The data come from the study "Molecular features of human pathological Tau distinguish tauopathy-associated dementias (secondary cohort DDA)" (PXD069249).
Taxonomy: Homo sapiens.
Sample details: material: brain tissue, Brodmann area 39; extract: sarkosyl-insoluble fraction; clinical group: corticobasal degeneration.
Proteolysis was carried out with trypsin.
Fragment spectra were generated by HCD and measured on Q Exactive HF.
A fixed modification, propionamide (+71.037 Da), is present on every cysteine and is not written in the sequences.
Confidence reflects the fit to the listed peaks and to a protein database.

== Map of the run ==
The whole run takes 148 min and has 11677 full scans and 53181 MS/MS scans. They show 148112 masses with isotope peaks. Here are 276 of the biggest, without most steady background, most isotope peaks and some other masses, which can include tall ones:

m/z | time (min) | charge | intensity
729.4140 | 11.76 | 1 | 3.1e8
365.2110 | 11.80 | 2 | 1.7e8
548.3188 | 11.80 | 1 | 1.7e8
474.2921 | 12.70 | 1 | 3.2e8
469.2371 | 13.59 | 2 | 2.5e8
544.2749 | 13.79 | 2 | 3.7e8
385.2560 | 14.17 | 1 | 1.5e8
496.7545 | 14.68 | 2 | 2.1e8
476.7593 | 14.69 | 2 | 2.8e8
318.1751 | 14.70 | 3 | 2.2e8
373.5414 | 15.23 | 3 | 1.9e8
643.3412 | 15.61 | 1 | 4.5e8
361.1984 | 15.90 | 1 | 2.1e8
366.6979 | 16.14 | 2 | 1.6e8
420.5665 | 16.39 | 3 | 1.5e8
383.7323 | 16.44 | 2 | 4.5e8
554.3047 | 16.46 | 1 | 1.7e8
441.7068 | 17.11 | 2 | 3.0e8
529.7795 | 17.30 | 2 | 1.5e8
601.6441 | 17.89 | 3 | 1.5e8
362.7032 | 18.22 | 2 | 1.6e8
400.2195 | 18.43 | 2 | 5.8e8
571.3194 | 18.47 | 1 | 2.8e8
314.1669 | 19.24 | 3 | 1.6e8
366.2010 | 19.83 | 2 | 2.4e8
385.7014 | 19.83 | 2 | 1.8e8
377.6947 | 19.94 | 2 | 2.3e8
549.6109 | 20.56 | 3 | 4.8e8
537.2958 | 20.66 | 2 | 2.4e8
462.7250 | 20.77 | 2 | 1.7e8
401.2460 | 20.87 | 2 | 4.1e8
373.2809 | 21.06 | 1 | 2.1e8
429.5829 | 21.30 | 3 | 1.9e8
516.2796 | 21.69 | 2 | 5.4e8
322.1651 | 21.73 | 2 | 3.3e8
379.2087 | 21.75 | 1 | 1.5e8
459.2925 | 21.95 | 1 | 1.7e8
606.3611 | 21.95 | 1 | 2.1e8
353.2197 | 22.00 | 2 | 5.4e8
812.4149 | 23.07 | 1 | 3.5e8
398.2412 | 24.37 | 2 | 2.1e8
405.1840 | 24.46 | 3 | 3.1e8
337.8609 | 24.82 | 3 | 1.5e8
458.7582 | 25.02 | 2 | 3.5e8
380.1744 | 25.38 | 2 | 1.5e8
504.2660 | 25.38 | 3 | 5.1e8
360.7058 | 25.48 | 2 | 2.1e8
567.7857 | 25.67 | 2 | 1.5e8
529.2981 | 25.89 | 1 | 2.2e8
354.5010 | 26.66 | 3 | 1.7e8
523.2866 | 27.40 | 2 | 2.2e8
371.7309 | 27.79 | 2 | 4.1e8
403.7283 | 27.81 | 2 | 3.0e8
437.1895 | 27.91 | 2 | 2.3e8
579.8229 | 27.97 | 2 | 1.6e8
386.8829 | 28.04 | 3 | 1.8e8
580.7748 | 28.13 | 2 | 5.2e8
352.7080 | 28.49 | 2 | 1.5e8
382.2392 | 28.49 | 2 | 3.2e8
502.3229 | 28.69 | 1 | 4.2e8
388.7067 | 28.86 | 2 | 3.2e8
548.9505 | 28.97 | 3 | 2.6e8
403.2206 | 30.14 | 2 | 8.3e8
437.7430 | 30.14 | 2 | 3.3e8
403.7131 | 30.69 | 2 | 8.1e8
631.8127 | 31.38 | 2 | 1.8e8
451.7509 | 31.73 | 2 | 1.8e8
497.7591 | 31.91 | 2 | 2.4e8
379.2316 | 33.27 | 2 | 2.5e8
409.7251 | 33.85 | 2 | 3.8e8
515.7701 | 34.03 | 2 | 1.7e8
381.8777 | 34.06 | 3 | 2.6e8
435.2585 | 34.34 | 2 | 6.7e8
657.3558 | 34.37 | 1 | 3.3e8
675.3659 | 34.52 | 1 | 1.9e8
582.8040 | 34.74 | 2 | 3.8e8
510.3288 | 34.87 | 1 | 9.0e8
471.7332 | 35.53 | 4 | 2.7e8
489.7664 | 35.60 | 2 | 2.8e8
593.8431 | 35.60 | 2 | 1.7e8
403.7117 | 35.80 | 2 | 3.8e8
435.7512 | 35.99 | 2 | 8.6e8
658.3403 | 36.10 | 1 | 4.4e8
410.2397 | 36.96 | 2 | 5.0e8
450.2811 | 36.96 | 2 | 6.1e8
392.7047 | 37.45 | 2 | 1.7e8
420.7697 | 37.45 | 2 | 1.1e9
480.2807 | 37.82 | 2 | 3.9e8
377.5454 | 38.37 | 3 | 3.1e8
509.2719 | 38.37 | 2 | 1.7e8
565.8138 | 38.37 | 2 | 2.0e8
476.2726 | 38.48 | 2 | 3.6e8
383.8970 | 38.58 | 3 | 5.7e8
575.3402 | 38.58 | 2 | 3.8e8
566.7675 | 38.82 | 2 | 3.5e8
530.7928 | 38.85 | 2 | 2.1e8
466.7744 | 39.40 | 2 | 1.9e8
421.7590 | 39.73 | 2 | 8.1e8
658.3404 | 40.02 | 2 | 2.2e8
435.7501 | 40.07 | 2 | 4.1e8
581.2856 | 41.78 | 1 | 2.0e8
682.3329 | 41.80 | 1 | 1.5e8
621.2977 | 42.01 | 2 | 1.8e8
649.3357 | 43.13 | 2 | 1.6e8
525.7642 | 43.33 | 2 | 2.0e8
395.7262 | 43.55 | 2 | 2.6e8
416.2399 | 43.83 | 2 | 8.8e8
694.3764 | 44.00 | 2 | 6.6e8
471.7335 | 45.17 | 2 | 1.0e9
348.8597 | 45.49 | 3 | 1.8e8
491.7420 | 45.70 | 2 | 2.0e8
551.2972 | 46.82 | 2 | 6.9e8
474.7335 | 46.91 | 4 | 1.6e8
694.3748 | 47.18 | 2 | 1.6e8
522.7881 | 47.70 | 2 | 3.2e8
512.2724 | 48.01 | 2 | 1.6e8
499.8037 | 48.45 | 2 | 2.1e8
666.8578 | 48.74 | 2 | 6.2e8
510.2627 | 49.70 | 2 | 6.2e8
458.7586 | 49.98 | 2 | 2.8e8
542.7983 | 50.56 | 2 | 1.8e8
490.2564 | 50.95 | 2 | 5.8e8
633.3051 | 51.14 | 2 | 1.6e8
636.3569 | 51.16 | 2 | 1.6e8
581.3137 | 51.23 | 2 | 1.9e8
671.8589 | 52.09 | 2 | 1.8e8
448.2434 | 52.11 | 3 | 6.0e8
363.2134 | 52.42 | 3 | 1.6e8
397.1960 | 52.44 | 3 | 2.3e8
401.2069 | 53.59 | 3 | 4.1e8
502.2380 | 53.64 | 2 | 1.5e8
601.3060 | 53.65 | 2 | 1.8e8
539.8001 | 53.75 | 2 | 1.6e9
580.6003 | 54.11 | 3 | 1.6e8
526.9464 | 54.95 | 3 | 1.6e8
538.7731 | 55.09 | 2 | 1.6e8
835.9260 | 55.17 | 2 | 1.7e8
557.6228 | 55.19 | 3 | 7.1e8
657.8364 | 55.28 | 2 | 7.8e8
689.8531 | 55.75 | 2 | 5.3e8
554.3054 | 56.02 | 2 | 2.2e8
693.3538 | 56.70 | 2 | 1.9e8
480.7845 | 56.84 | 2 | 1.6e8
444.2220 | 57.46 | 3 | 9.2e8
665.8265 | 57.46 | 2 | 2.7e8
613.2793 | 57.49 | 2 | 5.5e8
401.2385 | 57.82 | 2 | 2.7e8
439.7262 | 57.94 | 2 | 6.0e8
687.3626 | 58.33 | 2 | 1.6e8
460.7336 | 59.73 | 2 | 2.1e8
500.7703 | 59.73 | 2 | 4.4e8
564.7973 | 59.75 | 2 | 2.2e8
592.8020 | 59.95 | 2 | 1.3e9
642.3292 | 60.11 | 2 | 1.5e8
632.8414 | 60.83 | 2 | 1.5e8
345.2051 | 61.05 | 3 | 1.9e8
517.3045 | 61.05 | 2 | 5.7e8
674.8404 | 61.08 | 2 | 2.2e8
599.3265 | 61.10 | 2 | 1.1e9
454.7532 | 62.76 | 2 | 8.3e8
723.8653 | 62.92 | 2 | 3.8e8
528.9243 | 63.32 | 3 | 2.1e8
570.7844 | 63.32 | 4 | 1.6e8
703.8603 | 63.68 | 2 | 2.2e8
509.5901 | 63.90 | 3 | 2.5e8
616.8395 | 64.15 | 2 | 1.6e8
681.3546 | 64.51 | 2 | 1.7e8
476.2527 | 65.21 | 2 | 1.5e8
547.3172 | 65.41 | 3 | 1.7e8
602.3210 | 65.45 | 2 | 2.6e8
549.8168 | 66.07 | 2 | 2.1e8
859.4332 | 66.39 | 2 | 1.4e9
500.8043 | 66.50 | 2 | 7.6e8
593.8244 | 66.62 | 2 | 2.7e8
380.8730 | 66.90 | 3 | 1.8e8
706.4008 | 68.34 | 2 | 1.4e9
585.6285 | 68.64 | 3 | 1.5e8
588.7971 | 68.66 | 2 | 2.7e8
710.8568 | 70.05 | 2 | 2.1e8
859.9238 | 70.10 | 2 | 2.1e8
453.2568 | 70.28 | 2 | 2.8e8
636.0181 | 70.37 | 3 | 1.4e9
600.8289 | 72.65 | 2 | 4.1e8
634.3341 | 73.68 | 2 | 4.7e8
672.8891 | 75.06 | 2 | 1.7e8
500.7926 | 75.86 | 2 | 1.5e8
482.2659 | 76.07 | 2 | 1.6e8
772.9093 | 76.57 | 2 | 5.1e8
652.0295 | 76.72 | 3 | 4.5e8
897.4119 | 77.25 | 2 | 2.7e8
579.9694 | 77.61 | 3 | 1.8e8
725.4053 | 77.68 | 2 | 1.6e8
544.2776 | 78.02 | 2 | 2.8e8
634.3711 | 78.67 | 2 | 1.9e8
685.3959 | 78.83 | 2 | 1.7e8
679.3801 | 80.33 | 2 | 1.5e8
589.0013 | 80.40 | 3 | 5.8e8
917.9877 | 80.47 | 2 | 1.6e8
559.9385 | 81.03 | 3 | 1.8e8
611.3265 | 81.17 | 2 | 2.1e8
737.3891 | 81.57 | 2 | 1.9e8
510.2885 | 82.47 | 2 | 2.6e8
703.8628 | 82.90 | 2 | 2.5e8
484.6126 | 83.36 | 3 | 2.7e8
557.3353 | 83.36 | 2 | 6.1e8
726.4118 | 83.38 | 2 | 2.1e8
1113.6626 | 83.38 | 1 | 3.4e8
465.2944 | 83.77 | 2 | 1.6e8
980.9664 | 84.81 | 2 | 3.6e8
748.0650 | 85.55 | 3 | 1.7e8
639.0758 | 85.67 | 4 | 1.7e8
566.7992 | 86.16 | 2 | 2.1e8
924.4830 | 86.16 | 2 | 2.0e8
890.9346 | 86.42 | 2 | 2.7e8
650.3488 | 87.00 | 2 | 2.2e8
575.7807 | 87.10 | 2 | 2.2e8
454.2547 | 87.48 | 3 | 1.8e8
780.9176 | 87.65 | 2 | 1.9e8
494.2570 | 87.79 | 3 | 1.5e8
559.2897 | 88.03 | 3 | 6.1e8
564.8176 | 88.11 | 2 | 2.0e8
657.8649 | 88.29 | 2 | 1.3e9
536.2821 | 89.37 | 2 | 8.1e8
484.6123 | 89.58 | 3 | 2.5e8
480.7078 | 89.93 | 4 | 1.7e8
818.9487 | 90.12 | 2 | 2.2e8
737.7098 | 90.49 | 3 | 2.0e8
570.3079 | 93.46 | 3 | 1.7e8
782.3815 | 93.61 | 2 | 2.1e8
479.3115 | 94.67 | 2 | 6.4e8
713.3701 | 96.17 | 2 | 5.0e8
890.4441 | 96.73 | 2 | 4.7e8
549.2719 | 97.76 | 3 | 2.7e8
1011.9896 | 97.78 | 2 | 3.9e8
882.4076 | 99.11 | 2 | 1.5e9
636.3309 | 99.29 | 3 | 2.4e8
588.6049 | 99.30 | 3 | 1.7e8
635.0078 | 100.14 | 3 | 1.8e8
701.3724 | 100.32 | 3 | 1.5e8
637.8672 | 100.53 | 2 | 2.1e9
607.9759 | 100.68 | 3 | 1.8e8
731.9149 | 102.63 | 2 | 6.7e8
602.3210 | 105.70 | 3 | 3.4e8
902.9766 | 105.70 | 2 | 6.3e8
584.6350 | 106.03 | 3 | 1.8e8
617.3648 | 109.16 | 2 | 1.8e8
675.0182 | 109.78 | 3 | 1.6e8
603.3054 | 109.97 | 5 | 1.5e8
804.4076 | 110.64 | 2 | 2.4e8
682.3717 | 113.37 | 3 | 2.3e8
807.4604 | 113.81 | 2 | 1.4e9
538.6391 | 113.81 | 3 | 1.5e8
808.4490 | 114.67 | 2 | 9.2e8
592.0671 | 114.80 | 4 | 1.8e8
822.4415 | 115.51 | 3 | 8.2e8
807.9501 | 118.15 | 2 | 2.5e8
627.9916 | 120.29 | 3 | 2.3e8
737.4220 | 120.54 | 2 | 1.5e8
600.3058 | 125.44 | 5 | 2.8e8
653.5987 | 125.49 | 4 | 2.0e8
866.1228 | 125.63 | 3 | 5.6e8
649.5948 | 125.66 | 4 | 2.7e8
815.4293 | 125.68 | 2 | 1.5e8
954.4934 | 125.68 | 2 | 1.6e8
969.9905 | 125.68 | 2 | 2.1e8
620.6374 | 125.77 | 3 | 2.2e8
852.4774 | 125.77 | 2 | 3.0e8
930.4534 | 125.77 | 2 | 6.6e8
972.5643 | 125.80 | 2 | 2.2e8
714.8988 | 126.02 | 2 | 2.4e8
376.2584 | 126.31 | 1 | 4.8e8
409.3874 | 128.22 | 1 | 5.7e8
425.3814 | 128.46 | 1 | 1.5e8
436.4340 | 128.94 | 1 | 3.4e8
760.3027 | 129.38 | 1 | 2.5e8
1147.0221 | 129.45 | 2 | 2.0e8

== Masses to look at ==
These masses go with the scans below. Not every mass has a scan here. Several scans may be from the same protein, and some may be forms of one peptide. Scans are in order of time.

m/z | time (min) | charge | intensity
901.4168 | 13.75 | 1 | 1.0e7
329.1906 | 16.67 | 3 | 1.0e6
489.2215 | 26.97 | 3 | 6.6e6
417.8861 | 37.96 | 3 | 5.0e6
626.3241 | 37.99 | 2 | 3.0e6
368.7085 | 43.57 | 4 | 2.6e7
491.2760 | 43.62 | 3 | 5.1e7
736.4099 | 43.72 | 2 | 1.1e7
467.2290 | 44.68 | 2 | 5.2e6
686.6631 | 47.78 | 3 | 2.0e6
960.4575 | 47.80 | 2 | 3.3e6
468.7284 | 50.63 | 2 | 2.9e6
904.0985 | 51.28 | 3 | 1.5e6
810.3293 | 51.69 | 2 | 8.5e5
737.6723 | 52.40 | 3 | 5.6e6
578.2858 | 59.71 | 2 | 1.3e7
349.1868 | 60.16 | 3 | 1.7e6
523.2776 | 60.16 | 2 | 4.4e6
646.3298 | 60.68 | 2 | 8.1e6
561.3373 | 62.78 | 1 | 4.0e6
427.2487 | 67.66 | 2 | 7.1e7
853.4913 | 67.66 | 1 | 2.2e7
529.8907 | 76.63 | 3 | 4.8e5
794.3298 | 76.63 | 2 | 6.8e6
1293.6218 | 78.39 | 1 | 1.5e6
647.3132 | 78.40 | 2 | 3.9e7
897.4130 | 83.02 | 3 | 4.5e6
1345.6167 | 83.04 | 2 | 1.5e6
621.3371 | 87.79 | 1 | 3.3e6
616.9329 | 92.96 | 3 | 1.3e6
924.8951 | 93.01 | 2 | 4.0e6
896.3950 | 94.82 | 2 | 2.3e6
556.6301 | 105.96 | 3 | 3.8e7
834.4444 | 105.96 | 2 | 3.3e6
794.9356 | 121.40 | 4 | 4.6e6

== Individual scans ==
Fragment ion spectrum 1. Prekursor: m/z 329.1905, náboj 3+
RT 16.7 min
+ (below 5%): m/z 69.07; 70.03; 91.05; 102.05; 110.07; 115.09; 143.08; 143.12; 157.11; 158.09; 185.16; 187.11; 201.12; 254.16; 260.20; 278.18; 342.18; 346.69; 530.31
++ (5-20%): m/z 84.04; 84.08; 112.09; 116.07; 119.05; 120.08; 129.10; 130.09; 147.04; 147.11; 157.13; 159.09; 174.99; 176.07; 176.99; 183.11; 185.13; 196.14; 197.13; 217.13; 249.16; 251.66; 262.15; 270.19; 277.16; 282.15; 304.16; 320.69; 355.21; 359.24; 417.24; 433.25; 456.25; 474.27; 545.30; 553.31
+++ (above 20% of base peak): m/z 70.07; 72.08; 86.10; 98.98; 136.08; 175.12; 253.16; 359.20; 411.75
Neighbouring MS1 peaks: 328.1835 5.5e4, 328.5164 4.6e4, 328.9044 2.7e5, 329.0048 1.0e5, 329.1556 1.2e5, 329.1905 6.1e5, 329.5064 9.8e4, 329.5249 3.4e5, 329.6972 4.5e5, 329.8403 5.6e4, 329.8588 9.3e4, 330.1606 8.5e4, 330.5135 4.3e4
Putative IDs:
  YLRPPPSR, 99%
Protein: Brevican core protein (BCAN, Q96GW7)
Marked peaks: P immonium at 70.07, L/I immonium at 86.10, R-NH3 immonium at 112.09, Y immonium at 136.08, y1-H2O at 157.11, y1-NH3 at 158.09, y1 at 175.12, b3 2+ at 217.13, a2 at 249.16, y2 at 262.15, LR internal at 270.19, b2 at 277.16, y3-NH3 at 342.18, y6-NH3 2+ at 346.69, y6 2+ at 355.21, y3 at 359.20, y7 2+ at 411.75, b3 at 433.25, y4 at 456.25, b4 at 530.31, y5 at 553.31

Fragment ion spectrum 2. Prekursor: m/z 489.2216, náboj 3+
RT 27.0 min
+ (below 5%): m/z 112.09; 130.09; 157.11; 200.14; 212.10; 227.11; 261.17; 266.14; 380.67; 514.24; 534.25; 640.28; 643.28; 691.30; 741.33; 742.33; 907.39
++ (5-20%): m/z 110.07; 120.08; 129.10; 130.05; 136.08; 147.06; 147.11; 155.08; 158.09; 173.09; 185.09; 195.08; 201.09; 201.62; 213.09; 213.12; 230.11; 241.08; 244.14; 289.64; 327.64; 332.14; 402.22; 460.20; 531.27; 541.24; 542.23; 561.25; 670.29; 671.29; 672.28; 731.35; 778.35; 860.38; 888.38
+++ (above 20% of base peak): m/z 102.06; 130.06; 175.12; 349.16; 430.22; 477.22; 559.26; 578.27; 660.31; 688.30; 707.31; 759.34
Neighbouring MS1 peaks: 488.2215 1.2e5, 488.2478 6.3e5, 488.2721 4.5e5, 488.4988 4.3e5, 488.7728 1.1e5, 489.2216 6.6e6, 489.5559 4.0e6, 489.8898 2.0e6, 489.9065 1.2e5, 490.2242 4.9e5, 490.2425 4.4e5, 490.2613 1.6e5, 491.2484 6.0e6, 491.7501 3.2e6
Putative IDs:
  RSWEEAETQCR, 99%
Protein: Brevican core protein (BCAN, Q96GW7)
Marked peaks: E immonium at 102.06, R-NH3 immonium at 112.09, y1-H2O at 157.11, y1-NH3 at 158.09, EA-CO internal at 173.09, y1 at 175.12, EA internal at 201.09, TQ-H2O internal at 212.10, b2-NH3 at 227.11, TQ internal at 230.11, b2 at 244.14, y4 2+ at 289.64, y2-NH3 at 332.14, y2 at 349.16, y6-H2O 2+ at 380.67, a3 at 402.22, b3 at 430.22, y3-NH3 at 460.20, y3 at 477.22, a4 at 531.27, b4-NH3 at 542.23, b4 at 559.26, y4 at 578.27, a5 at 660.31, b5-H2O at 670.29, b5 at 688.30, y5 at 707.31, a6 at 731.35, b6-H2O at 741.33, b6 at 759.34, y6 at 778.35, a7 at 860.38, b7 at 888.38, y7 at 907.39

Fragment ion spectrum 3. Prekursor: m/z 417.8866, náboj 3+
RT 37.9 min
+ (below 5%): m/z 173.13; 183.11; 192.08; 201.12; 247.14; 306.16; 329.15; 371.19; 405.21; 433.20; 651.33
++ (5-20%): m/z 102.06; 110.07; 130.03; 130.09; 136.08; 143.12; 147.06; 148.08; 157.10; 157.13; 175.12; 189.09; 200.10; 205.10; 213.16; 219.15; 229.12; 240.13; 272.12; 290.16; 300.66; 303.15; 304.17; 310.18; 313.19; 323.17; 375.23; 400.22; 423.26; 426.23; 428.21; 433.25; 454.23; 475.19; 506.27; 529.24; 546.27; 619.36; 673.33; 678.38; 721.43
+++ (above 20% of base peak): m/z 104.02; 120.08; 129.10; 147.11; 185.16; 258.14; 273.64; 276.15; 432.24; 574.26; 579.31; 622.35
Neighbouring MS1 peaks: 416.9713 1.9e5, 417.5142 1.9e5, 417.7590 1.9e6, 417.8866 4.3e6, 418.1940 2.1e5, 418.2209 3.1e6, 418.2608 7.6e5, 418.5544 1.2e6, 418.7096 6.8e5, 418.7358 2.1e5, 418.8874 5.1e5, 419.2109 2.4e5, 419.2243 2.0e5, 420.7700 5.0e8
Putative IDs:
  CKDGVVFGVEK, 99%
Protein: Proteasome subunit alpha type-3 (PSMA3, P25788)
Marked peaks: E immonium at 102.06, F immonium at 120.08, y1-H2O at 129.10, y1-NH3 at 130.09, a1 at 147.06, y1 at 147.11, GV internal at 157.10, VE-CO internal at 201.12, FG internal at 205.10, VF-CO internal at 219.15, VE internal at 229.12, VF internal at 247.14, y2-H2O at 258.14, DGV internal at 272.12, y2 at 276.15, y5 2+ at 290.16, b2 at 303.15, VFG internal at 304.17, DGVV internal at 371.19, y3 at 375.23, KDGV internal at 400.22, y4 at 432.24, FGVE internal at 433.20, b4 at 475.19, a5 at 546.27, b5 at 574.26, y5 at 579.31, b6 at 673.33, y6 at 678.38

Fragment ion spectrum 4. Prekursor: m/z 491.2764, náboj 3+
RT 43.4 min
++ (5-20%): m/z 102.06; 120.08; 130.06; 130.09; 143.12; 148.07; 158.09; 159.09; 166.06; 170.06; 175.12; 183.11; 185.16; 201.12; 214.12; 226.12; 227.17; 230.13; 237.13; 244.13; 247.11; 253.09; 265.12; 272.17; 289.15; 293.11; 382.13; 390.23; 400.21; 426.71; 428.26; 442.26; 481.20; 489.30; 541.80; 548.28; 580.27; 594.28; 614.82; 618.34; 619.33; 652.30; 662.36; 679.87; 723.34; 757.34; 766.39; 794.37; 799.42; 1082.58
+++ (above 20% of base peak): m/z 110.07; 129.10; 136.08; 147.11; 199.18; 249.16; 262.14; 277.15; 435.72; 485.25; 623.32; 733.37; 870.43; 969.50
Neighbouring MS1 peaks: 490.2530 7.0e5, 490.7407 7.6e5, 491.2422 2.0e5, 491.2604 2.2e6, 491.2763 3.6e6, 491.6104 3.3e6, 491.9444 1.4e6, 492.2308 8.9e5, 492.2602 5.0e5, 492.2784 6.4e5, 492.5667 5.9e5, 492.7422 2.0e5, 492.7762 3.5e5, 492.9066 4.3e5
Putative IDs:
  IIYIVHDEVKDK, 99%
Protein: Proteasome subunit alpha type-3 (PSMA3, P25788)
Marked peaks: E immonium at 102.06, H immonium at 110.07, y1-H2O at 129.10, y1-NH3 at 130.09, Y immonium at 136.08, y1 at 147.11, a2 at 199.18, b2 at 227.17, VH internal at 237.13, y2-H2O at 244.13, IY-CO internal at 249.16, HD internal at 253.09, y2 at 262.14, IY internal at 277.15, HDE internal at 382.13, b3 at 390.23, y7-H2O 2+ at 426.71, y7 2+ at 435.72, VHDE internal at 481.20, y8 2+ at 485.25, y4 at 489.30, b9 2+ at 541.80, y5 at 618.34, y10 2+ at 623.32, y11 2+ at 679.87, y6 at 733.37, y7 at 870.43, y8 at 969.50, b9 at 1082.58

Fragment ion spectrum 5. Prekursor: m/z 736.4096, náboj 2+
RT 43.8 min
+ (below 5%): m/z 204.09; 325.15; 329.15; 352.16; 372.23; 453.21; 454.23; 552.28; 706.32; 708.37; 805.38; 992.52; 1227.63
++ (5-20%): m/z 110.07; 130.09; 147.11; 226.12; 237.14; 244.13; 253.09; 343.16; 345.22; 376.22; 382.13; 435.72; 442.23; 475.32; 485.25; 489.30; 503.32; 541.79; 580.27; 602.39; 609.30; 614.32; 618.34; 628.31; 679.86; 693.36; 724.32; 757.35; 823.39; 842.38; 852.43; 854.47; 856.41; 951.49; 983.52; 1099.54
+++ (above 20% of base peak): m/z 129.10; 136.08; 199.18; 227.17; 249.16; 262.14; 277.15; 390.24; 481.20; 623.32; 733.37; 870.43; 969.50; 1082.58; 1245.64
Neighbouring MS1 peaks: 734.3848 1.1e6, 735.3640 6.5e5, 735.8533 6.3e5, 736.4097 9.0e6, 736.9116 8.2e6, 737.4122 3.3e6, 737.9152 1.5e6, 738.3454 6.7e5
Same neutral mass as scan 4, in a different charge state and at about the same time. Shared peaks include that scan's y5, y6, y7, y7 2+, y8, y8 2+, y10 2+ and y11 2+.
Putative IDs:
  IIYIVHDEVKDK, 99%
Protein: Proteasome subunit alpha type-3 (PSMA3, P25788)
Marked peaks: H immonium at 110.07, y1-H2O at 129.10, y1-NH3 at 130.09, Y immonium at 136.08, y1 at 147.11, a2 at 199.18, b2 at 227.17, VH internal at 237.14, y2-H2O at 244.13, IY-CO internal at 249.16, HD internal at 253.09, y2 at 262.14, IY internal at 277.15, b3-H2O at 372.23, YIV internal at 376.22, HDE internal at 382.13, b3 at 390.24, y7 2+ at 435.72, a4 at 475.32, VHDE internal at 481.20, y8 2+ at 485.25, y4 at 489.30, b4 at 503.32, b9 2+ at 541.79, b5 at 602.39, y10-H2O 2+ at 614.32, y5 at 618.34, y10 2+ at 623.32, y11 2+ at 679.86, y6 at 733.37, y7-H2O at 852.43, b7 at 854.47, y7 at 870.43, y8-H2O at 951.49, y8 at 969.50, b8 at 983.52, b9 at 1082.58, y10-H2O at 1227.63, y10 at 1245.64

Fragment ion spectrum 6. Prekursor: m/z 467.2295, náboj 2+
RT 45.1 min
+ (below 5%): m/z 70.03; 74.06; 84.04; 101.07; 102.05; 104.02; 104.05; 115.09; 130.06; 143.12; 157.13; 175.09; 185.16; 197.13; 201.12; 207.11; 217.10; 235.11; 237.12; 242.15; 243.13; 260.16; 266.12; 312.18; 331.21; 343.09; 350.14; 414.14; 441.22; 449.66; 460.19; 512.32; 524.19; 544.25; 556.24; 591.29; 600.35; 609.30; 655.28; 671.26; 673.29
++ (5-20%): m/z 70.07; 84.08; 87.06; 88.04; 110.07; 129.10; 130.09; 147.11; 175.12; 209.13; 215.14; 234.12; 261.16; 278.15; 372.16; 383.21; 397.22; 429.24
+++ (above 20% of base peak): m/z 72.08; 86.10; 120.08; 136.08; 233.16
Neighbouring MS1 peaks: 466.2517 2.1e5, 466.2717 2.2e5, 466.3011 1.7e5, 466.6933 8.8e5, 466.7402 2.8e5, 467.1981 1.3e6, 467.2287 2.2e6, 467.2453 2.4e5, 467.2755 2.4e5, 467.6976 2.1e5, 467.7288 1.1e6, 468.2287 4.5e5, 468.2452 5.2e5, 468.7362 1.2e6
Putative IDs:
  FLEM[+15.9949]HQL, 98%
Protein: Phosphoserine aminotransferase (PSAT1, Q9Y617)
Marked peaks: E-H2O immonium at 84.04, L/I immonium at 86.10, Q immonium at 101.07, E immonium at 102.05, M immonium at 104.05, H immonium at 110.07, F immonium at 120.08, a2 at 233.16, y2-H2O at 242.15, y2-NH3 at 243.13, y2 at 260.16, b2 at 261.16, HQ internal at 266.12, y3 at 397.22, EM[+15.9949]H internal at 414.14, y4 at 544.25, y5-CH4SO at 609.30, y5-H2O at 655.28, y5 at 673.29

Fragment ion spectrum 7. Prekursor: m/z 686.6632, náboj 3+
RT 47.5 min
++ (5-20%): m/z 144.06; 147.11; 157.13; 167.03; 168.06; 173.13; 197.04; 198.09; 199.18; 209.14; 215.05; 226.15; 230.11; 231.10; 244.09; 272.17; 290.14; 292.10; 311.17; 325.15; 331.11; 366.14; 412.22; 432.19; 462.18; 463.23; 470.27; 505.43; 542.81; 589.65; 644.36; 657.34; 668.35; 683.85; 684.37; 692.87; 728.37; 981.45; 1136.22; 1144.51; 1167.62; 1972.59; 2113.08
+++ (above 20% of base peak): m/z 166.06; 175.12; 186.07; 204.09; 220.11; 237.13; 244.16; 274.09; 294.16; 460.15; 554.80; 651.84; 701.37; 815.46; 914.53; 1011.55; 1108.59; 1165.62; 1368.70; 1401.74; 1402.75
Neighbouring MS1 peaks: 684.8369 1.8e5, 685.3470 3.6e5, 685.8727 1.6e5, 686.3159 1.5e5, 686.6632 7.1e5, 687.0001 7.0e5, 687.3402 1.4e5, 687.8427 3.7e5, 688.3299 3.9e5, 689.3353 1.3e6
Putative IDs:
  VHGPPTETLPTPR, carrying O-linked sugar of composition HexNAc1Hex1NeuAc1 (+656.228 Da) at an undetermined site, 90%
Protein: Brevican core protein (BCAN, Q96GW7)
Marked peaks: HexNAc fragment at 144.06, HexNAc-2H2O at 168.06, y1 at 175.12, HexNAc-H2O at 186.07, HexNAc at 204.09, a2 at 209.14, TE internal at 231.10, b2 at 237.13, y2 at 272.17, NeuAc-H2O at 274.09, NeuAc at 292.10, b3 at 294.16, HexHexNAc at 366.14, y4 at 470.27, y10 2+ at 554.80, y12 2+ at 651.84, Y0 2+ at 701.37, y9 at 1011.55, y10 at 1108.59, y11 at 1165.62, Y0 at 1401.74, Y0 13C at 1402.75

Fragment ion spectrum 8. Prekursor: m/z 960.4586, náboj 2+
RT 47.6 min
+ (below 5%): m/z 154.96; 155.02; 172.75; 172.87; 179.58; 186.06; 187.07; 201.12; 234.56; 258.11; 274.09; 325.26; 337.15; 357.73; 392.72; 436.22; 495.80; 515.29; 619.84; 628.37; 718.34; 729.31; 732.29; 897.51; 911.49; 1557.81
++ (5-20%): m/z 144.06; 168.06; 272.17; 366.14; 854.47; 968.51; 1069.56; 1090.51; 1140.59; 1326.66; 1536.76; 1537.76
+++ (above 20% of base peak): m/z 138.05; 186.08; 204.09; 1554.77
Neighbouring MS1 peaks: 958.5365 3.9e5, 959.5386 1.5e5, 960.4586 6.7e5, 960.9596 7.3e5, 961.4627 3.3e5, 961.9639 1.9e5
Putative IDs:
  EVGEATGGPELSGVPR plus O-linked sugar of composition HexNAc1Hex1 (+365.132 Da), site not determined, 90%
Protein: Brevican core protein (BCAN, Q96GW7)
Marked peaks: HexNAc fragment at 138.05, HexNAc fragment at 144.06, HexNAc-2H2O at 168.06, HexNAc-H2O at 186.08, GE internal at 187.07, a2 at 201.12, HexNAc at 204.09, GEA internal at 258.11, y2 at 272.17, HexHexNAc at 366.14, y5 at 515.29, y6 at 628.37, y8 at 854.47, y9 at 911.49, y10 at 968.51, y11 at 1069.56, y12 at 1140.59, y14 at 1326.66, Y0 at 1554.77

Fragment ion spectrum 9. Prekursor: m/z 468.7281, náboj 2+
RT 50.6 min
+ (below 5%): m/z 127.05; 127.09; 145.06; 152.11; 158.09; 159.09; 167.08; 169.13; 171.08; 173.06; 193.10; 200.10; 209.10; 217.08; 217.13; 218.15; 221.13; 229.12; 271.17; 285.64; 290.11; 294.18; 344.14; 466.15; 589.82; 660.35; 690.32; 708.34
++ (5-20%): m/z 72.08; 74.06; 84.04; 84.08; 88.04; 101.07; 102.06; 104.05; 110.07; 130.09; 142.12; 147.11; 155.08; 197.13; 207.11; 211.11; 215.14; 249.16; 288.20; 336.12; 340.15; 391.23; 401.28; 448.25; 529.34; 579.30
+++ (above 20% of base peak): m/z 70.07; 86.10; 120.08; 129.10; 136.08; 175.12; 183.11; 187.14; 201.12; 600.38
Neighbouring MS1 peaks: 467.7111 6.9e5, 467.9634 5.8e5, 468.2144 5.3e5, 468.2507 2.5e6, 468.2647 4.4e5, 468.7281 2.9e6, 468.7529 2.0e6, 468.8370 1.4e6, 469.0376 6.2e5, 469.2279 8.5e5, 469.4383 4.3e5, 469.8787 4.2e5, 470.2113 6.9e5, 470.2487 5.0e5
Putative IDs:
  EVEMGPFK, 99%
Protein: Cullin-associated NEDD8-dissociated protein 1 (CAND1, Q86VP6) (or a close relative)
Marked peaks: P immonium at 70.07, V immonium at 72.08, E-H2O immonium at 84.04, K-NH3 immonium at 84.08, a1 at 102.06, M immonium at 104.05, F immonium at 120.08, y1-H2O at 129.10, y1-NH3 at 130.09, y1 at 147.11, a2 at 201.12, b2-H2O at 211.11, b2 at 229.12, y2 at 294.18, b3-H2O at 340.15, y3 at 391.23, y4 at 448.25, y5 at 579.30, y6-H2O at 690.32, y6 at 708.34
Probable second peptide in the scan: DGYAQILR [z=2] - b2 at 173.06, y1 at 175.12, y2 at 288.20, b3 at 336.12, y3 at 401.28, y4 at 529.34, y5 at 600.38

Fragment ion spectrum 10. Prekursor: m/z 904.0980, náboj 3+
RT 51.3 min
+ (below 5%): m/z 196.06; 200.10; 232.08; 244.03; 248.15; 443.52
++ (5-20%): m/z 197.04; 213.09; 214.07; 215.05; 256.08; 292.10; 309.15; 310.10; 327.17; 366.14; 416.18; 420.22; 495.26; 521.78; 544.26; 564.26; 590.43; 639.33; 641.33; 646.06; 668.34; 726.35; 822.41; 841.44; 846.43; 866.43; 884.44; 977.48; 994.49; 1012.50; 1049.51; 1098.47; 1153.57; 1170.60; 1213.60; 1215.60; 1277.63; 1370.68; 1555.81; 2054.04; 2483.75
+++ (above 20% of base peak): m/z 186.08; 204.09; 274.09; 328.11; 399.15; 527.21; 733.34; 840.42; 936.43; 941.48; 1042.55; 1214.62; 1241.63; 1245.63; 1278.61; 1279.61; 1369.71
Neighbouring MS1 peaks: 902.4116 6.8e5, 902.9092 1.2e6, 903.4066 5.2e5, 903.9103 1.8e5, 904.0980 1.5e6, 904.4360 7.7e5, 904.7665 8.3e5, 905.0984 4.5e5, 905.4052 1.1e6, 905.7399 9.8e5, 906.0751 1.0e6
Putative IDs:
  TAPAGTSVQAQPVLPTDSASR, carrying O-linked sugar of composition HexNAc1Hex1NeuAc1 (+656.228 Da) at an undetermined site, 90%
Protein: Brevican core protein (BCAN, Q96GW7)
Marked peaks: HexNAc-H2O at 186.08, QA internal at 200.10, HexNAc at 204.09, NeuAc-H2O at 274.09, NeuAc at 292.10, PAGT internal at 327.17, HexHexNAc at 366.14, y4 at 420.22, y10 2+ at 521.78, y7 at 733.34, y8 at 846.43, b10-H2O at 866.43, b10 at 884.44, y19 2+ at 941.48, b11-H2O at 994.49, b11 at 1012.50, y10 at 1042.55, y11-NH3 at 1153.57, y11 at 1170.60, y12 at 1241.63, y13 at 1369.71, y15 at 1555.81, Y0 at 2054.04

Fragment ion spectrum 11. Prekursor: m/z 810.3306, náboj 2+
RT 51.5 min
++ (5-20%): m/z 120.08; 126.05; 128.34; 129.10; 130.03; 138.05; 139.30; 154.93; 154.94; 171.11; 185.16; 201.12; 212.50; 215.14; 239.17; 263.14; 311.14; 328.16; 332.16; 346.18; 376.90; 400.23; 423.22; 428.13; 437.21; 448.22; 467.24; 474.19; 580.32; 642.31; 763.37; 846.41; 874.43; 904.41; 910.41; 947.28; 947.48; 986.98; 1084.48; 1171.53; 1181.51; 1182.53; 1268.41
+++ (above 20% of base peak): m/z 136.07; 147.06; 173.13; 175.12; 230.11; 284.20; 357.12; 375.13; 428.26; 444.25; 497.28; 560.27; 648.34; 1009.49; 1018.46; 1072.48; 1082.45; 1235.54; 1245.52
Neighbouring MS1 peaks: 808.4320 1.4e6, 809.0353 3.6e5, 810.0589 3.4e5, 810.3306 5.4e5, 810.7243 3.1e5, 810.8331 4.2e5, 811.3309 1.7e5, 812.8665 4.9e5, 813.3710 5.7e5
Putative IDs:
  EACYGDM[+15.9949]DGFP[+15.9949]GVR, 70%
  something else, 30%
Protein: Brevican core protein (BCAN, Q96GW7), if the peptide is right
Marked peaks: F immonium at 120.08, Y immonium at 136.07, y1 at 175.12, b3-H2O at 357.12, b3 at 375.13, y4 at 444.25, y6 at 648.34, y7 at 763.37, y8 at 910.41, y10 at 1082.45, y11 at 1245.52

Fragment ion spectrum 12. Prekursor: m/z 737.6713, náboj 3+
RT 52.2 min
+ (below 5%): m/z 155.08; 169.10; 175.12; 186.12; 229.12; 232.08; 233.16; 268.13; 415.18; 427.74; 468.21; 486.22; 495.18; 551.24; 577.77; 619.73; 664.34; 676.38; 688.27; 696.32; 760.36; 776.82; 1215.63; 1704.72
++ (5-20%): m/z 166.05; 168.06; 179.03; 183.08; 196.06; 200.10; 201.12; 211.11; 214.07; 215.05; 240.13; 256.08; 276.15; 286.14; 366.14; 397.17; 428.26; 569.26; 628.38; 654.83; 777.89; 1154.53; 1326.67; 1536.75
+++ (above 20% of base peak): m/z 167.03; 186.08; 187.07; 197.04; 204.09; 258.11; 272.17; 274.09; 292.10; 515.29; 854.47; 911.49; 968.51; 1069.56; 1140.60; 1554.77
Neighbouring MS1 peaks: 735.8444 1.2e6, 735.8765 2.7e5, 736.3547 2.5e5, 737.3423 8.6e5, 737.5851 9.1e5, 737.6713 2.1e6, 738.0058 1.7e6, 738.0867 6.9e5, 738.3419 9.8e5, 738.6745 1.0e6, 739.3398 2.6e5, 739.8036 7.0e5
Putative IDs:
  EVGEATGGPELSGVPR and O-linked sugar of composition HexNAc1Hex1NeuAc1 (+656.228 Da), position not fixed by the fragments, 90%
Protein: Brevican core protein (BCAN, Q96GW7)
Marked peaks: GP internal at 155.08, HexNAc-2H2O at 168.06, y1 at 175.12, HexNAc-H2O at 186.08, y3 2+ at 186.12, GE internal at 187.07, a2 at 201.12, HexNAc at 204.09, b2-H2O at 211.11, b2 at 229.12, GEA internal at 258.11, b3-H2O at 268.13, y2 at 272.17, NeuAc-H2O at 274.09, b3 at 286.14, NeuAc at 292.10, HexHexNAc at 366.14, b4-H2O at 397.17, b4 at 415.18, y8 2+ at 427.74, y4 at 428.26, b5-H2O at 468.21, b5 at 486.22, y5 at 515.29, b6-H2O at 569.26, y6 at 628.38, y14-H2O 2+ at 654.83, Y0 2+ at 777.89, y8 at 854.47, y9 at 911.49, y10 at 968.51, y11 at 1069.56, y12 at 1140.60, y14 at 1326.67, Y0 at 1554.77

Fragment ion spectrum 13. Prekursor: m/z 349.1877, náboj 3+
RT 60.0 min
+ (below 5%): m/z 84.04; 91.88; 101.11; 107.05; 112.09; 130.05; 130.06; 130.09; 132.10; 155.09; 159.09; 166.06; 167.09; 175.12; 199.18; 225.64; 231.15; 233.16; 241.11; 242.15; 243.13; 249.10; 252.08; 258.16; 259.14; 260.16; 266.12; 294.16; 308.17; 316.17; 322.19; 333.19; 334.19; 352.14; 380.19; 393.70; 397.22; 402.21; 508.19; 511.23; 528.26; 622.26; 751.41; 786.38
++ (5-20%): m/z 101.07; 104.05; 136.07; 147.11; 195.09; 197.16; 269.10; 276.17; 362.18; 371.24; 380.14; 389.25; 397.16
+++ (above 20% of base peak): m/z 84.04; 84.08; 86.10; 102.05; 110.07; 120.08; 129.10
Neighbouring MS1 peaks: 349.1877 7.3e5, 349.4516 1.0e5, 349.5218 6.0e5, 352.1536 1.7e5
Putative IDs:
  KFLEMHQL, 99%
Protein: Phosphoserine aminotransferase (PSAT1, Q9Y617)
Marked peaks: E-H2O immonium at 84.04, K-NH3 immonium at 84.08, L/I immonium at 86.10, Q immonium at 101.07, a1 at 101.11, E immonium at 102.05, M immonium at 104.05, H immonium at 110.07, F immonium at 120.08, y1 at 132.10, MH-CO internal at 241.11, y2-H2O at 242.15, y2-NH3 at 243.13, b2-H2O at 258.16, b2-NH3 at 259.14, y2 at 260.16, HQ internal at 266.12, MH internal at 269.10, b2 at 276.17, b3-H2O at 371.24, y3-NH3 at 380.19, b3 at 389.25, b6 2+ at 393.70, MHQ internal at 397.16, y3 at 397.22, y4-NH3 at 511.23, y4 at 528.26

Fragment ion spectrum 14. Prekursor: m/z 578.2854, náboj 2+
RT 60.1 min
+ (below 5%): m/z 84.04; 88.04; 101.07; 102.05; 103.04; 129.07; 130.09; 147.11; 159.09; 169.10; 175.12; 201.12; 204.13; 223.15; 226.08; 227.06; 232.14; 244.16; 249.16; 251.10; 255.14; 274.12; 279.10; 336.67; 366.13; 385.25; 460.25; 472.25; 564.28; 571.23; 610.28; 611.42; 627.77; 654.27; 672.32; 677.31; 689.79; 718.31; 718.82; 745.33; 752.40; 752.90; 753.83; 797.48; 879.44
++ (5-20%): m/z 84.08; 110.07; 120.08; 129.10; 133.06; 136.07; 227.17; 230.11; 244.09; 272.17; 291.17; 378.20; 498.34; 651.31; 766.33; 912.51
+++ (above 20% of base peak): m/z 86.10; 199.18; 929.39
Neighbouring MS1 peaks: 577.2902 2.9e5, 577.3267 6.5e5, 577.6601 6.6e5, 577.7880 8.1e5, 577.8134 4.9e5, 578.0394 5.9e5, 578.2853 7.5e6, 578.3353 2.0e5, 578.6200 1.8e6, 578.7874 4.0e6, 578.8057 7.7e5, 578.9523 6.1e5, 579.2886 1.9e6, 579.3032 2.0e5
Putative IDs:
  LIYDSWSSGK, 99%
Protein: Ketimine reductase mu-crystallin (CRYM, Q14894)
Marked peaks: K-NH3 immonium at 84.08, L/I immonium at 86.10, D immonium at 88.04, y1-H2O at 129.10, y1-NH3 at 130.09, Y immonium at 136.07, y1 at 147.11, W immonium at 159.09, a2 at 199.18, y2 at 204.13, b2 at 227.17, YD-CO internal at 251.10, SW internal at 274.12, YD internal at 279.10, y3 at 291.17, YDS internal at 366.13, y4 at 378.20, y5 at 564.28, y6 at 651.31, y7 at 766.33, y8 at 929.39

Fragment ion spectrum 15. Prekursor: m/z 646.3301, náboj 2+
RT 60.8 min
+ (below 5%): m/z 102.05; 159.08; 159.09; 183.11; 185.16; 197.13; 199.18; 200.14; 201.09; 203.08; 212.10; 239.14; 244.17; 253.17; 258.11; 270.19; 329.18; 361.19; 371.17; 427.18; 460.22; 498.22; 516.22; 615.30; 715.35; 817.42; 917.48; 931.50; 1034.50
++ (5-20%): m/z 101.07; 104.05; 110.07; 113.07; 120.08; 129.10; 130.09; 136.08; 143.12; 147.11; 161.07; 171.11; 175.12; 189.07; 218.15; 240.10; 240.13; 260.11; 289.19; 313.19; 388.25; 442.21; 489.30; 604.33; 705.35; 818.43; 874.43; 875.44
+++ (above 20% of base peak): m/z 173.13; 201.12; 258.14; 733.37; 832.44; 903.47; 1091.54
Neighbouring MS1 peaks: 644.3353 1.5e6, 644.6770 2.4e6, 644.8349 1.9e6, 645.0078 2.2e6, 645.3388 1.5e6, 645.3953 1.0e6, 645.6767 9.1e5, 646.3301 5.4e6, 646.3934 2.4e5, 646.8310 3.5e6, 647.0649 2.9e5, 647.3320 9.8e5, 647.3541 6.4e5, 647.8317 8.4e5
Putative IDs:
  SLGMAVEDTVAAK, 99%
Protein: Ketimine reductase mu-crystallin (CRYM, Q14894)
Marked peaks: E immonium at 102.05, M immonium at 104.05, y1-H2O at 129.10, y1-NH3 at 130.09, LG-CO internal at 143.12, y1 at 147.11, GM-CO internal at 161.07, LG internal at 171.11, a2 at 173.13, b2-H2O at 183.11, GM internal at 189.07, y2-H2O at 200.14, b2 at 201.12, MA internal at 203.08, y2 at 218.15, b3-H2O at 240.13, b3 at 258.14, GMA internal at 260.11, y3 at 289.19, b4-H2O at 371.17, y4 at 388.25, b5-H2O at 442.21, b5 at 460.22, y5 at 489.30, y6 at 604.33, y7-H2O at 715.35, y7 at 733.37, y8 at 832.44, y9 at 903.47, y11 at 1091.54

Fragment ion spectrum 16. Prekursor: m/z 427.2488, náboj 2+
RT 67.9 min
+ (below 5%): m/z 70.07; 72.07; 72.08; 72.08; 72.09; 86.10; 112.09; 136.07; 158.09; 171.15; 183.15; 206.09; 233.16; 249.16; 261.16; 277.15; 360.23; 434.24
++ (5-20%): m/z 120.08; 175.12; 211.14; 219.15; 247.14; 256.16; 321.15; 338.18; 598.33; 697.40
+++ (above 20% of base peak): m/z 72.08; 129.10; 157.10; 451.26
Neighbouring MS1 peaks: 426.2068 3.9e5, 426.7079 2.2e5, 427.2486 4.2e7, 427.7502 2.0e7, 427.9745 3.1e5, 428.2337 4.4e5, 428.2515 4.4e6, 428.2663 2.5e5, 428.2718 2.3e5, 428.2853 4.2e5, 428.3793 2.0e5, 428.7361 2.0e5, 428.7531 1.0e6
Putative IDs:
  GVVFLYR, 99%
Protein: Brevican core protein (BCAN, Q96GW7)
Marked peaks: V immonium at 72.08, L/I immonium at 86.10, R-NH3 immonium at 112.09, F immonium at 120.08, a2 at 129.10, Y immonium at 136.07, b2 at 157.10, y1-NH3 at 158.09, y1 at 175.12, VF-CO internal at 219.15, FL-CO internal at 233.16, VF internal at 247.14, LY-CO internal at 249.16, b3 at 256.16, FL internal at 261.16, LY internal at 277.15, y2-NH3 at 321.15, y2 at 338.18, VFL internal at 360.23, y3-NH3 at 434.24, y3 at 451.26, y4 at 598.33, y5 at 697.40

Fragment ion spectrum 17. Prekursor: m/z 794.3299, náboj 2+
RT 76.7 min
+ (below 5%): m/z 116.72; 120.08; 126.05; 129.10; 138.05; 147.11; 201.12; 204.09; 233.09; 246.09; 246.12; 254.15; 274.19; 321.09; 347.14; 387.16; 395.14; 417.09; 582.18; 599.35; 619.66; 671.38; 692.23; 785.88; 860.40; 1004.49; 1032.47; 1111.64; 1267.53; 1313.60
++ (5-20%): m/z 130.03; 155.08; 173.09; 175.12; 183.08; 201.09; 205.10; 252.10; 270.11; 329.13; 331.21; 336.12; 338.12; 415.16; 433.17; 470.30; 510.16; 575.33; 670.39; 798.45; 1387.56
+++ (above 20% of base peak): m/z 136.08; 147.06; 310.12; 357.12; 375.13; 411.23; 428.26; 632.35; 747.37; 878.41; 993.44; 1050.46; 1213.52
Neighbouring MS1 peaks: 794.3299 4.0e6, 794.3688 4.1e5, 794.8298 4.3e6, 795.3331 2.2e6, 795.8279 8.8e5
Putative IDs:
  EACYGDMDGFPGVR, 99%
Protein: Brevican core protein (BCAN, Q96GW7)
Marked peaks: F immonium at 120.08, Y immonium at 136.08, PG internal at 155.08, a2 at 173.09, y1 at 175.12, b2-H2O at 183.08, b2 at 201.09, GF internal at 205.10, AC internal at 246.09, PGV internal at 254.15, y2 at 274.19, CY-CO internal at 310.12, y3 at 331.21, YGD internal at 336.12, CY internal at 338.12, a3 at 347.14, b3-H2O at 357.12, b3 at 375.13, CYG internal at 395.14, y4-NH3 at 411.23, y4 at 428.26, CYGD internal at 510.16, y5 at 575.33, y6 at 632.35, b6-H2O at 692.23, y7 at 747.37, y8-H2O at 860.40, y8 at 878.41, y9 at 993.44, y10 at 1050.46, y11 at 1213.52, y12 at 1387.56

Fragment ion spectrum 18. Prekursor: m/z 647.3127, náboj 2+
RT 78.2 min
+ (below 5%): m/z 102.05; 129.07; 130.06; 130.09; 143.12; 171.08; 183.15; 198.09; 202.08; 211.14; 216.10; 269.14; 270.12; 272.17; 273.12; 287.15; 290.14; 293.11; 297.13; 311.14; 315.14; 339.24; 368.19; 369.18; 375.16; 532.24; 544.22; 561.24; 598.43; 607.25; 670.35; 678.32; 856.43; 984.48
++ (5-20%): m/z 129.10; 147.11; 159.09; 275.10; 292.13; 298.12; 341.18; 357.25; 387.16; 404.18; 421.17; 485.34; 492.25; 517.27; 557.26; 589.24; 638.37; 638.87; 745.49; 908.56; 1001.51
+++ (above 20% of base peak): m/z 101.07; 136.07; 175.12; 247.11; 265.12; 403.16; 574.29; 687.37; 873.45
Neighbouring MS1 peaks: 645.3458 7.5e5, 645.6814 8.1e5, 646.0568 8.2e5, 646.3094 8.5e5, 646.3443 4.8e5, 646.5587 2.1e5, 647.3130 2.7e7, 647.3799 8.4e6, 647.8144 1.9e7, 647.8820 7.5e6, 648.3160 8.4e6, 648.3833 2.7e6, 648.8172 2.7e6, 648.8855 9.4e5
Putative IDs:
  EYQWIGLNDR, 99%
Protein: Brevican core protein (BCAN, Q96GW7)
Marked peaks: Q immonium at 101.07, a1 at 102.05, Y immonium at 136.07, W immonium at 159.09, y1 at 175.12, a2 at 265.12, y2-NH3 at 273.12, b2-H2O at 275.10, QW-CO internal at 287.15, y2 at 290.14, YQ internal at 292.13, b2 at 293.11, QW internal at 315.14, y3-NH3 at 387.16, b3-H2O at 403.16, y3 at 404.18, b3 at 421.17, y8-H2O 2+ at 492.25, y4 at 517.27, y5-NH3 at 557.26, y5 at 574.29, b4-H2O at 589.24, b4 at 607.25, y6-NH3 at 670.35, y6 at 687.37, y7-NH3 at 856.43, y7 at 873.45, y8-NH3 at 984.48, y8 at 1001.51

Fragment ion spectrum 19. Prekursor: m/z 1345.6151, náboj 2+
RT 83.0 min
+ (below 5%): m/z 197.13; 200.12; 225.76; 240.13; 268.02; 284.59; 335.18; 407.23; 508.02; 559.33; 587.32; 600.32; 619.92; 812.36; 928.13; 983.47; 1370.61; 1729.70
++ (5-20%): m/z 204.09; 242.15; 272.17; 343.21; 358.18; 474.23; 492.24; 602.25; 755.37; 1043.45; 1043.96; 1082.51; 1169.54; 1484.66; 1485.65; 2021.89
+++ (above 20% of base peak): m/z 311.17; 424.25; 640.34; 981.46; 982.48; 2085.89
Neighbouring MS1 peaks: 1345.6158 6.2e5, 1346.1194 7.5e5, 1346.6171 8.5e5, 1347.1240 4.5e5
Putative IDs:
  GAIYSIPIM[+15.9949]EDGGGGSSTPEDPAEAPR, 90%
Protein: Brevican core protein (BCAN, Q96GW7)
Marked peaks: b3 at 242.15, y2 at 272.17, y3 at 343.21, PIM[+15.9949] internal at 358.18, b5-H2O at 474.23, b5 at 492.24, b6-H2O at 587.32, y6 at 640.34, y7 at 755.37, y9 at 981.46, y21 2+ at 1043.45, y10 at 1082.51, y11 at 1169.54, y14 at 1370.61, y16 at 1484.66, y16 13C at 1485.65, y21-CH4SO at 2021.89, y21 at 2085.89

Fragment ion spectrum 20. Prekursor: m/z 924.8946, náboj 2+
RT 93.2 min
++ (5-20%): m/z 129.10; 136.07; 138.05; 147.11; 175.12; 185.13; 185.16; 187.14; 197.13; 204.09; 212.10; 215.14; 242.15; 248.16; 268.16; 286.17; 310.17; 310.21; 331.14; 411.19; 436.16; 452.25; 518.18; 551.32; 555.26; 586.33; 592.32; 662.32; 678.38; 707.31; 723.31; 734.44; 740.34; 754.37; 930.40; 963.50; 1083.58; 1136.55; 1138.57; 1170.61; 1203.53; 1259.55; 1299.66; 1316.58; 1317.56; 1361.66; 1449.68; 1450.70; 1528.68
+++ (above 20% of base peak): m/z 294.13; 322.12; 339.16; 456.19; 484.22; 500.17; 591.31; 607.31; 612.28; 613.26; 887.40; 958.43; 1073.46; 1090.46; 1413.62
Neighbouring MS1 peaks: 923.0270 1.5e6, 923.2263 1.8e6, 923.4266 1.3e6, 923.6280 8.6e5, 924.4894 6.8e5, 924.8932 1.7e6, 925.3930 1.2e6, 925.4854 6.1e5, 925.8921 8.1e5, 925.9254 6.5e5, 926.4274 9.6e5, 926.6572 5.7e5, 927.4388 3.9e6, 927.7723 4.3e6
Putative IDs:
  FCNPGWDAFQGACYK, 99%
Protein: Brevican core protein (BCAN, Q96GW7)
Marked peaks: y1-H2O at 129.10, Y immonium at 136.07, y1 at 147.11, a2 at 294.13, y2 at 310.17, b2 at 322.12, b3 at 436.16, PGWD internal at 456.19, y3 at 484.22, y4 at 555.26, y5 at 612.28, y12 2+ at 707.31, y6-NH3 at 723.31, y6 at 740.34, y7 at 887.40, y8 at 958.43, y9 at 1073.46, y10 at 1259.55, y11 at 1316.58, y12 at 1413.62

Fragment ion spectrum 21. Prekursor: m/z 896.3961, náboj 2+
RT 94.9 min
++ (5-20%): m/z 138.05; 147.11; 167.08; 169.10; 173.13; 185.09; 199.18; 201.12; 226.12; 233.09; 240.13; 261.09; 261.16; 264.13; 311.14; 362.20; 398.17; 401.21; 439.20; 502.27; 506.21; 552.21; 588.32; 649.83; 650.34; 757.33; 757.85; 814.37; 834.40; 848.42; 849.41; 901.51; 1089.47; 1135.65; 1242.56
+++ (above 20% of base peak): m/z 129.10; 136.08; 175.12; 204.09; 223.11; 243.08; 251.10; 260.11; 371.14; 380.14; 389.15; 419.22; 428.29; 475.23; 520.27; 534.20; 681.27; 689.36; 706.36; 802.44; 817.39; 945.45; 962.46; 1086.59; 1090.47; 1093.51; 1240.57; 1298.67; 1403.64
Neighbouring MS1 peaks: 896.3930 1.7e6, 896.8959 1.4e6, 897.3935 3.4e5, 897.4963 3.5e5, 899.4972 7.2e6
Putative IDs:
  EMQYFMQQWTGTNK, 99%
Protein: Microtubule-associated protein 1B (MAP1B, P46821)
Marked peaks: y1-H2O at 129.10, Y immonium at 136.08, y1 at 147.11, a2 at 233.09, b2-H2O at 243.08, MQ internal at 260.11, b2 at 261.09, y2 at 261.16, YF internal at 311.14, y3 at 362.20, b3-H2O at 371.14, b3 at 389.15, y4-H2O at 401.21, y4 at 419.22, QYF internal at 439.20, y5-H2O at 502.27, y5 at 520.27, b4-H2O at 534.20, b4 at 552.21, b5-H2O at 681.27, y6 at 706.36, y7-NH3 at 817.39, y7 at 834.40, y8-NH3 at 945.45, y8 at 962.46, y9 at 1093.51, y10 at 1240.57, y11 at 1403.64

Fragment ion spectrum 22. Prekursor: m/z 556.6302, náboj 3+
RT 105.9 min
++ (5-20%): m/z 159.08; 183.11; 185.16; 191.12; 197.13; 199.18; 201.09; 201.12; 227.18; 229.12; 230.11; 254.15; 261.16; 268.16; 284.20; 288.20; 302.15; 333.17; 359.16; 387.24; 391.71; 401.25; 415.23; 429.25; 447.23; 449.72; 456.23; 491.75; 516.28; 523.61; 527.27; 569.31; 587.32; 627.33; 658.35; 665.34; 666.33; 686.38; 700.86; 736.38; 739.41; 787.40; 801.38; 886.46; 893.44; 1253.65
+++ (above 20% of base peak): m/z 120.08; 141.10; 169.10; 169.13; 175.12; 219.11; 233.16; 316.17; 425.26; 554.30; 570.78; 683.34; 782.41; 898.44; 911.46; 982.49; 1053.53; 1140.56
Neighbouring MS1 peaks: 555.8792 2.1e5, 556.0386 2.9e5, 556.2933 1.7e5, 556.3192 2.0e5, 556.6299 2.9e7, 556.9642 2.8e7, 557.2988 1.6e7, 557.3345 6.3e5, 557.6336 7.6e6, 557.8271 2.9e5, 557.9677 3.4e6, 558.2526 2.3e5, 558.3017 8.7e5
Putative IDs:
  VPAFLSAAEVEEHLR, 99%
Protein: Ketimine reductase mu-crystallin (CRYM, Q14894)
Marked peaks: F immonium at 120.08, PA-CO internal at 141.10, SA internal at 159.08, PA internal at 169.10, a2 at 169.13, y1 at 175.12, LS-H2O internal at 183.11, AF-CO internal at 191.12, b2 at 197.13, AE internal at 201.09, LS internal at 201.12, AF internal at 219.11, EV internal at 229.12, SAA internal at 230.11, FL-CO internal at 233.16, FL internal at 261.16, b3 at 268.16, y2 at 288.20, PAF internal at 316.17, y5-H2O 2+ at 333.17, SAAE internal at 359.16, a4 at 387.24, y6 2+ at 391.71, b4 at 415.23, y3 at 425.26, PAFL internal at 429.25, y7-H2O 2+ at 447.23, y8 2+ at 491.75, PAFLS internal at 516.28, y14 3+ at 523.61, y9 2+ at 527.27, y4 at 554.30, y10 2+ at 570.78, PAFLSA internal at 587.32, y11 2+ at 627.33, y5-H2O at 665.34, y5 at 683.34, b7 at 686.38, y12 2+ at 700.86, y13 2+ at 736.38, b8-H2O at 739.41, y6 at 782.41, b9 at 886.46, y7-H2O at 893.44, y7 at 911.46, y8 at 982.49, y9 at 1053.53, y10 at 1140.56, y11 at 1253.65

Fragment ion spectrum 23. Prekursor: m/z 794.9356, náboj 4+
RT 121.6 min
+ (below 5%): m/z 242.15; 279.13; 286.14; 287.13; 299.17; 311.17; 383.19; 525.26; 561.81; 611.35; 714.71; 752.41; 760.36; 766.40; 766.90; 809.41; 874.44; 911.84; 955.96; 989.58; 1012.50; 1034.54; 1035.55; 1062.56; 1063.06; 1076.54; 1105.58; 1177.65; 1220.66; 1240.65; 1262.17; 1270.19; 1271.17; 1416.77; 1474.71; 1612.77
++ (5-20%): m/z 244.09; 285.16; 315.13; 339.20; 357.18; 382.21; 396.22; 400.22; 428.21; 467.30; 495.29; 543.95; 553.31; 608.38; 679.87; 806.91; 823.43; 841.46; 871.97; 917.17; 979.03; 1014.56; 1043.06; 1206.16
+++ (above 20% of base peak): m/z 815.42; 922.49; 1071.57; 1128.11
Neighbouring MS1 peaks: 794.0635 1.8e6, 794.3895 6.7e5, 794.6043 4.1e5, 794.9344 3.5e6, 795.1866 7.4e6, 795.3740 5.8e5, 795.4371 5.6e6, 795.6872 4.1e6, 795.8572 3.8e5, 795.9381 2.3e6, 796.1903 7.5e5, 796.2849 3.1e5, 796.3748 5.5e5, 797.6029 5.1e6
Putative IDs:
  IAGDAPLQGVLGGALTIPCHVHYLRPPPSR, 99%
Protein: Brevican core protein (BCAN, Q96GW7)
Marked peaks: b3 at 242.15, AGD internal at 244.09, QGV internal at 285.16, LQG internal at 299.17, AGDA internal at 315.13, PLQ internal at 339.20, b4 at 357.18, PLQG internal at 396.22, a5 at 400.22, b5 at 428.21, PLQGV internal at 495.29, b6 at 525.26, y13 3+ at 543.95, y5 at 553.31, y9 2+ at 561.81, PLQGVL internal at 608.38, y10 2+ at 611.35, y11 2+ at 679.87, y19 3+ at 714.71, y20 3+ at 752.41, b8 at 766.40, y12 2+ at 766.90, y13-NH3 2+ at 806.91, y13 2+ at 815.42, b9 at 823.43, y14 2+ at 871.97, y25 3+ at 917.17, b10 at 922.49, y16 2+ at 979.03, y17 2+ at 1014.56, y18-NH3 2+ at 1034.54, y18 2+ at 1043.06, y19-H2O 2+ at 1062.56, y19-NH3 2+ at 1063.06, y19 2+ at 1071.57, y9-NH3 at 1105.58, y20 2+ at 1128.11, y21 2+ at 1177.65, y22 2+ at 1206.16, b14 at 1220.66, y23 2+ at 1270.19, b16-H2O at 1416.77

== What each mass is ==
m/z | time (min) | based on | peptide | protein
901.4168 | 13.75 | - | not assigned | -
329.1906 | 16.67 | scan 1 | YLRPPPSR | BCAN
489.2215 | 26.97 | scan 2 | RSWEEAETQCR | BCAN
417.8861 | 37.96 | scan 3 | CKDGVVFGVEK | PSMA3
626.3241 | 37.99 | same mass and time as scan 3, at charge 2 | CKDGVVFGVEK | PSMA3
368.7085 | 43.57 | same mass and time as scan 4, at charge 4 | IIYIVHDEVKDK | PSMA3
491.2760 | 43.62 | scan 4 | IIYIVHDEVKDK | PSMA3
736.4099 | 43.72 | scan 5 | IIYIVHDEVKDK | PSMA3
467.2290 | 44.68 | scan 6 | FLEM[+15.9949]HQL | PSAT1
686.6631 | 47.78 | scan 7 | VHGPPTETLPTPR, carrying O-linked sugar of composition HexNAc1Hex1NeuAc1 (+656.228 Da) at an undetermined site | BCAN
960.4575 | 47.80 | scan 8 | EVGEATGGPELSGVPR with O-linked sugar of composition HexNAc1Hex1 (+365.132 Da) (unlocalised) | BCAN
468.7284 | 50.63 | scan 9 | EVEMGPFK | CAND1 (or a close relative)
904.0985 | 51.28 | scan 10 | TAPAGTSVQAQPVLPTDSASR plus O-linked sugar of composition HexNAc1Hex1NeuAc1 (+656.228 Da), site not determined | BCAN
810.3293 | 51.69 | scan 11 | EACYGDM[+15.9949]DGFP[+15.9949]GVR (uncertain) | BCAN, if the peptide is right
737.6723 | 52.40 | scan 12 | EVGEATGGPELSGVPR, carrying O-linked sugar of composition HexNAc1Hex1NeuAc1 (+656.228 Da) at an undetermined site | BCAN
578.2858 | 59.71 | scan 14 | LIYDSWSSGK | CRYM
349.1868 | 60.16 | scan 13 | KFLEMHQL | PSAT1
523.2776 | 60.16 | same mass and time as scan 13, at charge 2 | KFLEMHQL | PSAT1
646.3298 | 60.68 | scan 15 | SLGMAVEDTVAAK | CRYM
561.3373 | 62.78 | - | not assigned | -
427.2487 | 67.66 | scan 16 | GVVFLYR | BCAN
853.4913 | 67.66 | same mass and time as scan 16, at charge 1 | GVVFLYR | BCAN
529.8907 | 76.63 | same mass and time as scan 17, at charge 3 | EACYGDMDGFPGVR | BCAN
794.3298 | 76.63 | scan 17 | EACYGDMDGFPGVR | BCAN
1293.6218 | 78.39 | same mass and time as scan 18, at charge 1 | EYQWIGLNDR | BCAN
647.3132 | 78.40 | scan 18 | EYQWIGLNDR | BCAN
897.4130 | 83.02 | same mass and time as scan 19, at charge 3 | GAIYSIPIM[+15.9949]EDGGGGSSTPEDPAEAPR | BCAN
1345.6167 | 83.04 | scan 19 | GAIYSIPIM[+15.9949]EDGGGGSSTPEDPAEAPR | BCAN
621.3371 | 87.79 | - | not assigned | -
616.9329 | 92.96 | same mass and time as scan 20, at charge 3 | FCNPGWDAFQGACYK | BCAN
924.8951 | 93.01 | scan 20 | FCNPGWDAFQGACYK | BCAN
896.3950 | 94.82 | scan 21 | EMQYFMQQWTGTNK | MAP1B
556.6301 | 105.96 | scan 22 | VPAFLSAAEVEEHLR | CRYM
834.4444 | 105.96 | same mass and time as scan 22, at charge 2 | VPAFLSAAEVEEHLR | CRYM
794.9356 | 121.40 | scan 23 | IAGDAPLQGVLGGALTIPCHVHYLRPPPSR | BCAN

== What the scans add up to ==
- Scans 1, 2, 7, 8, 10, 12, 16, 17, 18, 19, 20 and 23: 11 peptides of Brevican core protein (BCAN, Q96GW7). These scans cover residues 39-68, 156-162, 222-235, 403-429, 535-547, 564-579, 618-638, 687-701, 707-717 and 741-750 of its 911 residues. Scan 11 may belong here too.
- Scans 3, 4 and 5: 2 peptides of Proteasome subunit alpha type-3 (PSMA3, P25788). These scans cover residues 42-52 and 197-208 of its 255 residues.
- Scans 6 and 13: 2 peptides of Phosphoserine aminotransferase (PSAT1, Q9Y617). These scans cover residues 363-370 of its 370 residues.
- Scans 14, 15 and 22: 3 peptides of Ketimine reductase mu-crystallin (CRYM, Q14894). These scans cover residues 4-18 and 292-314 of its 314 residues.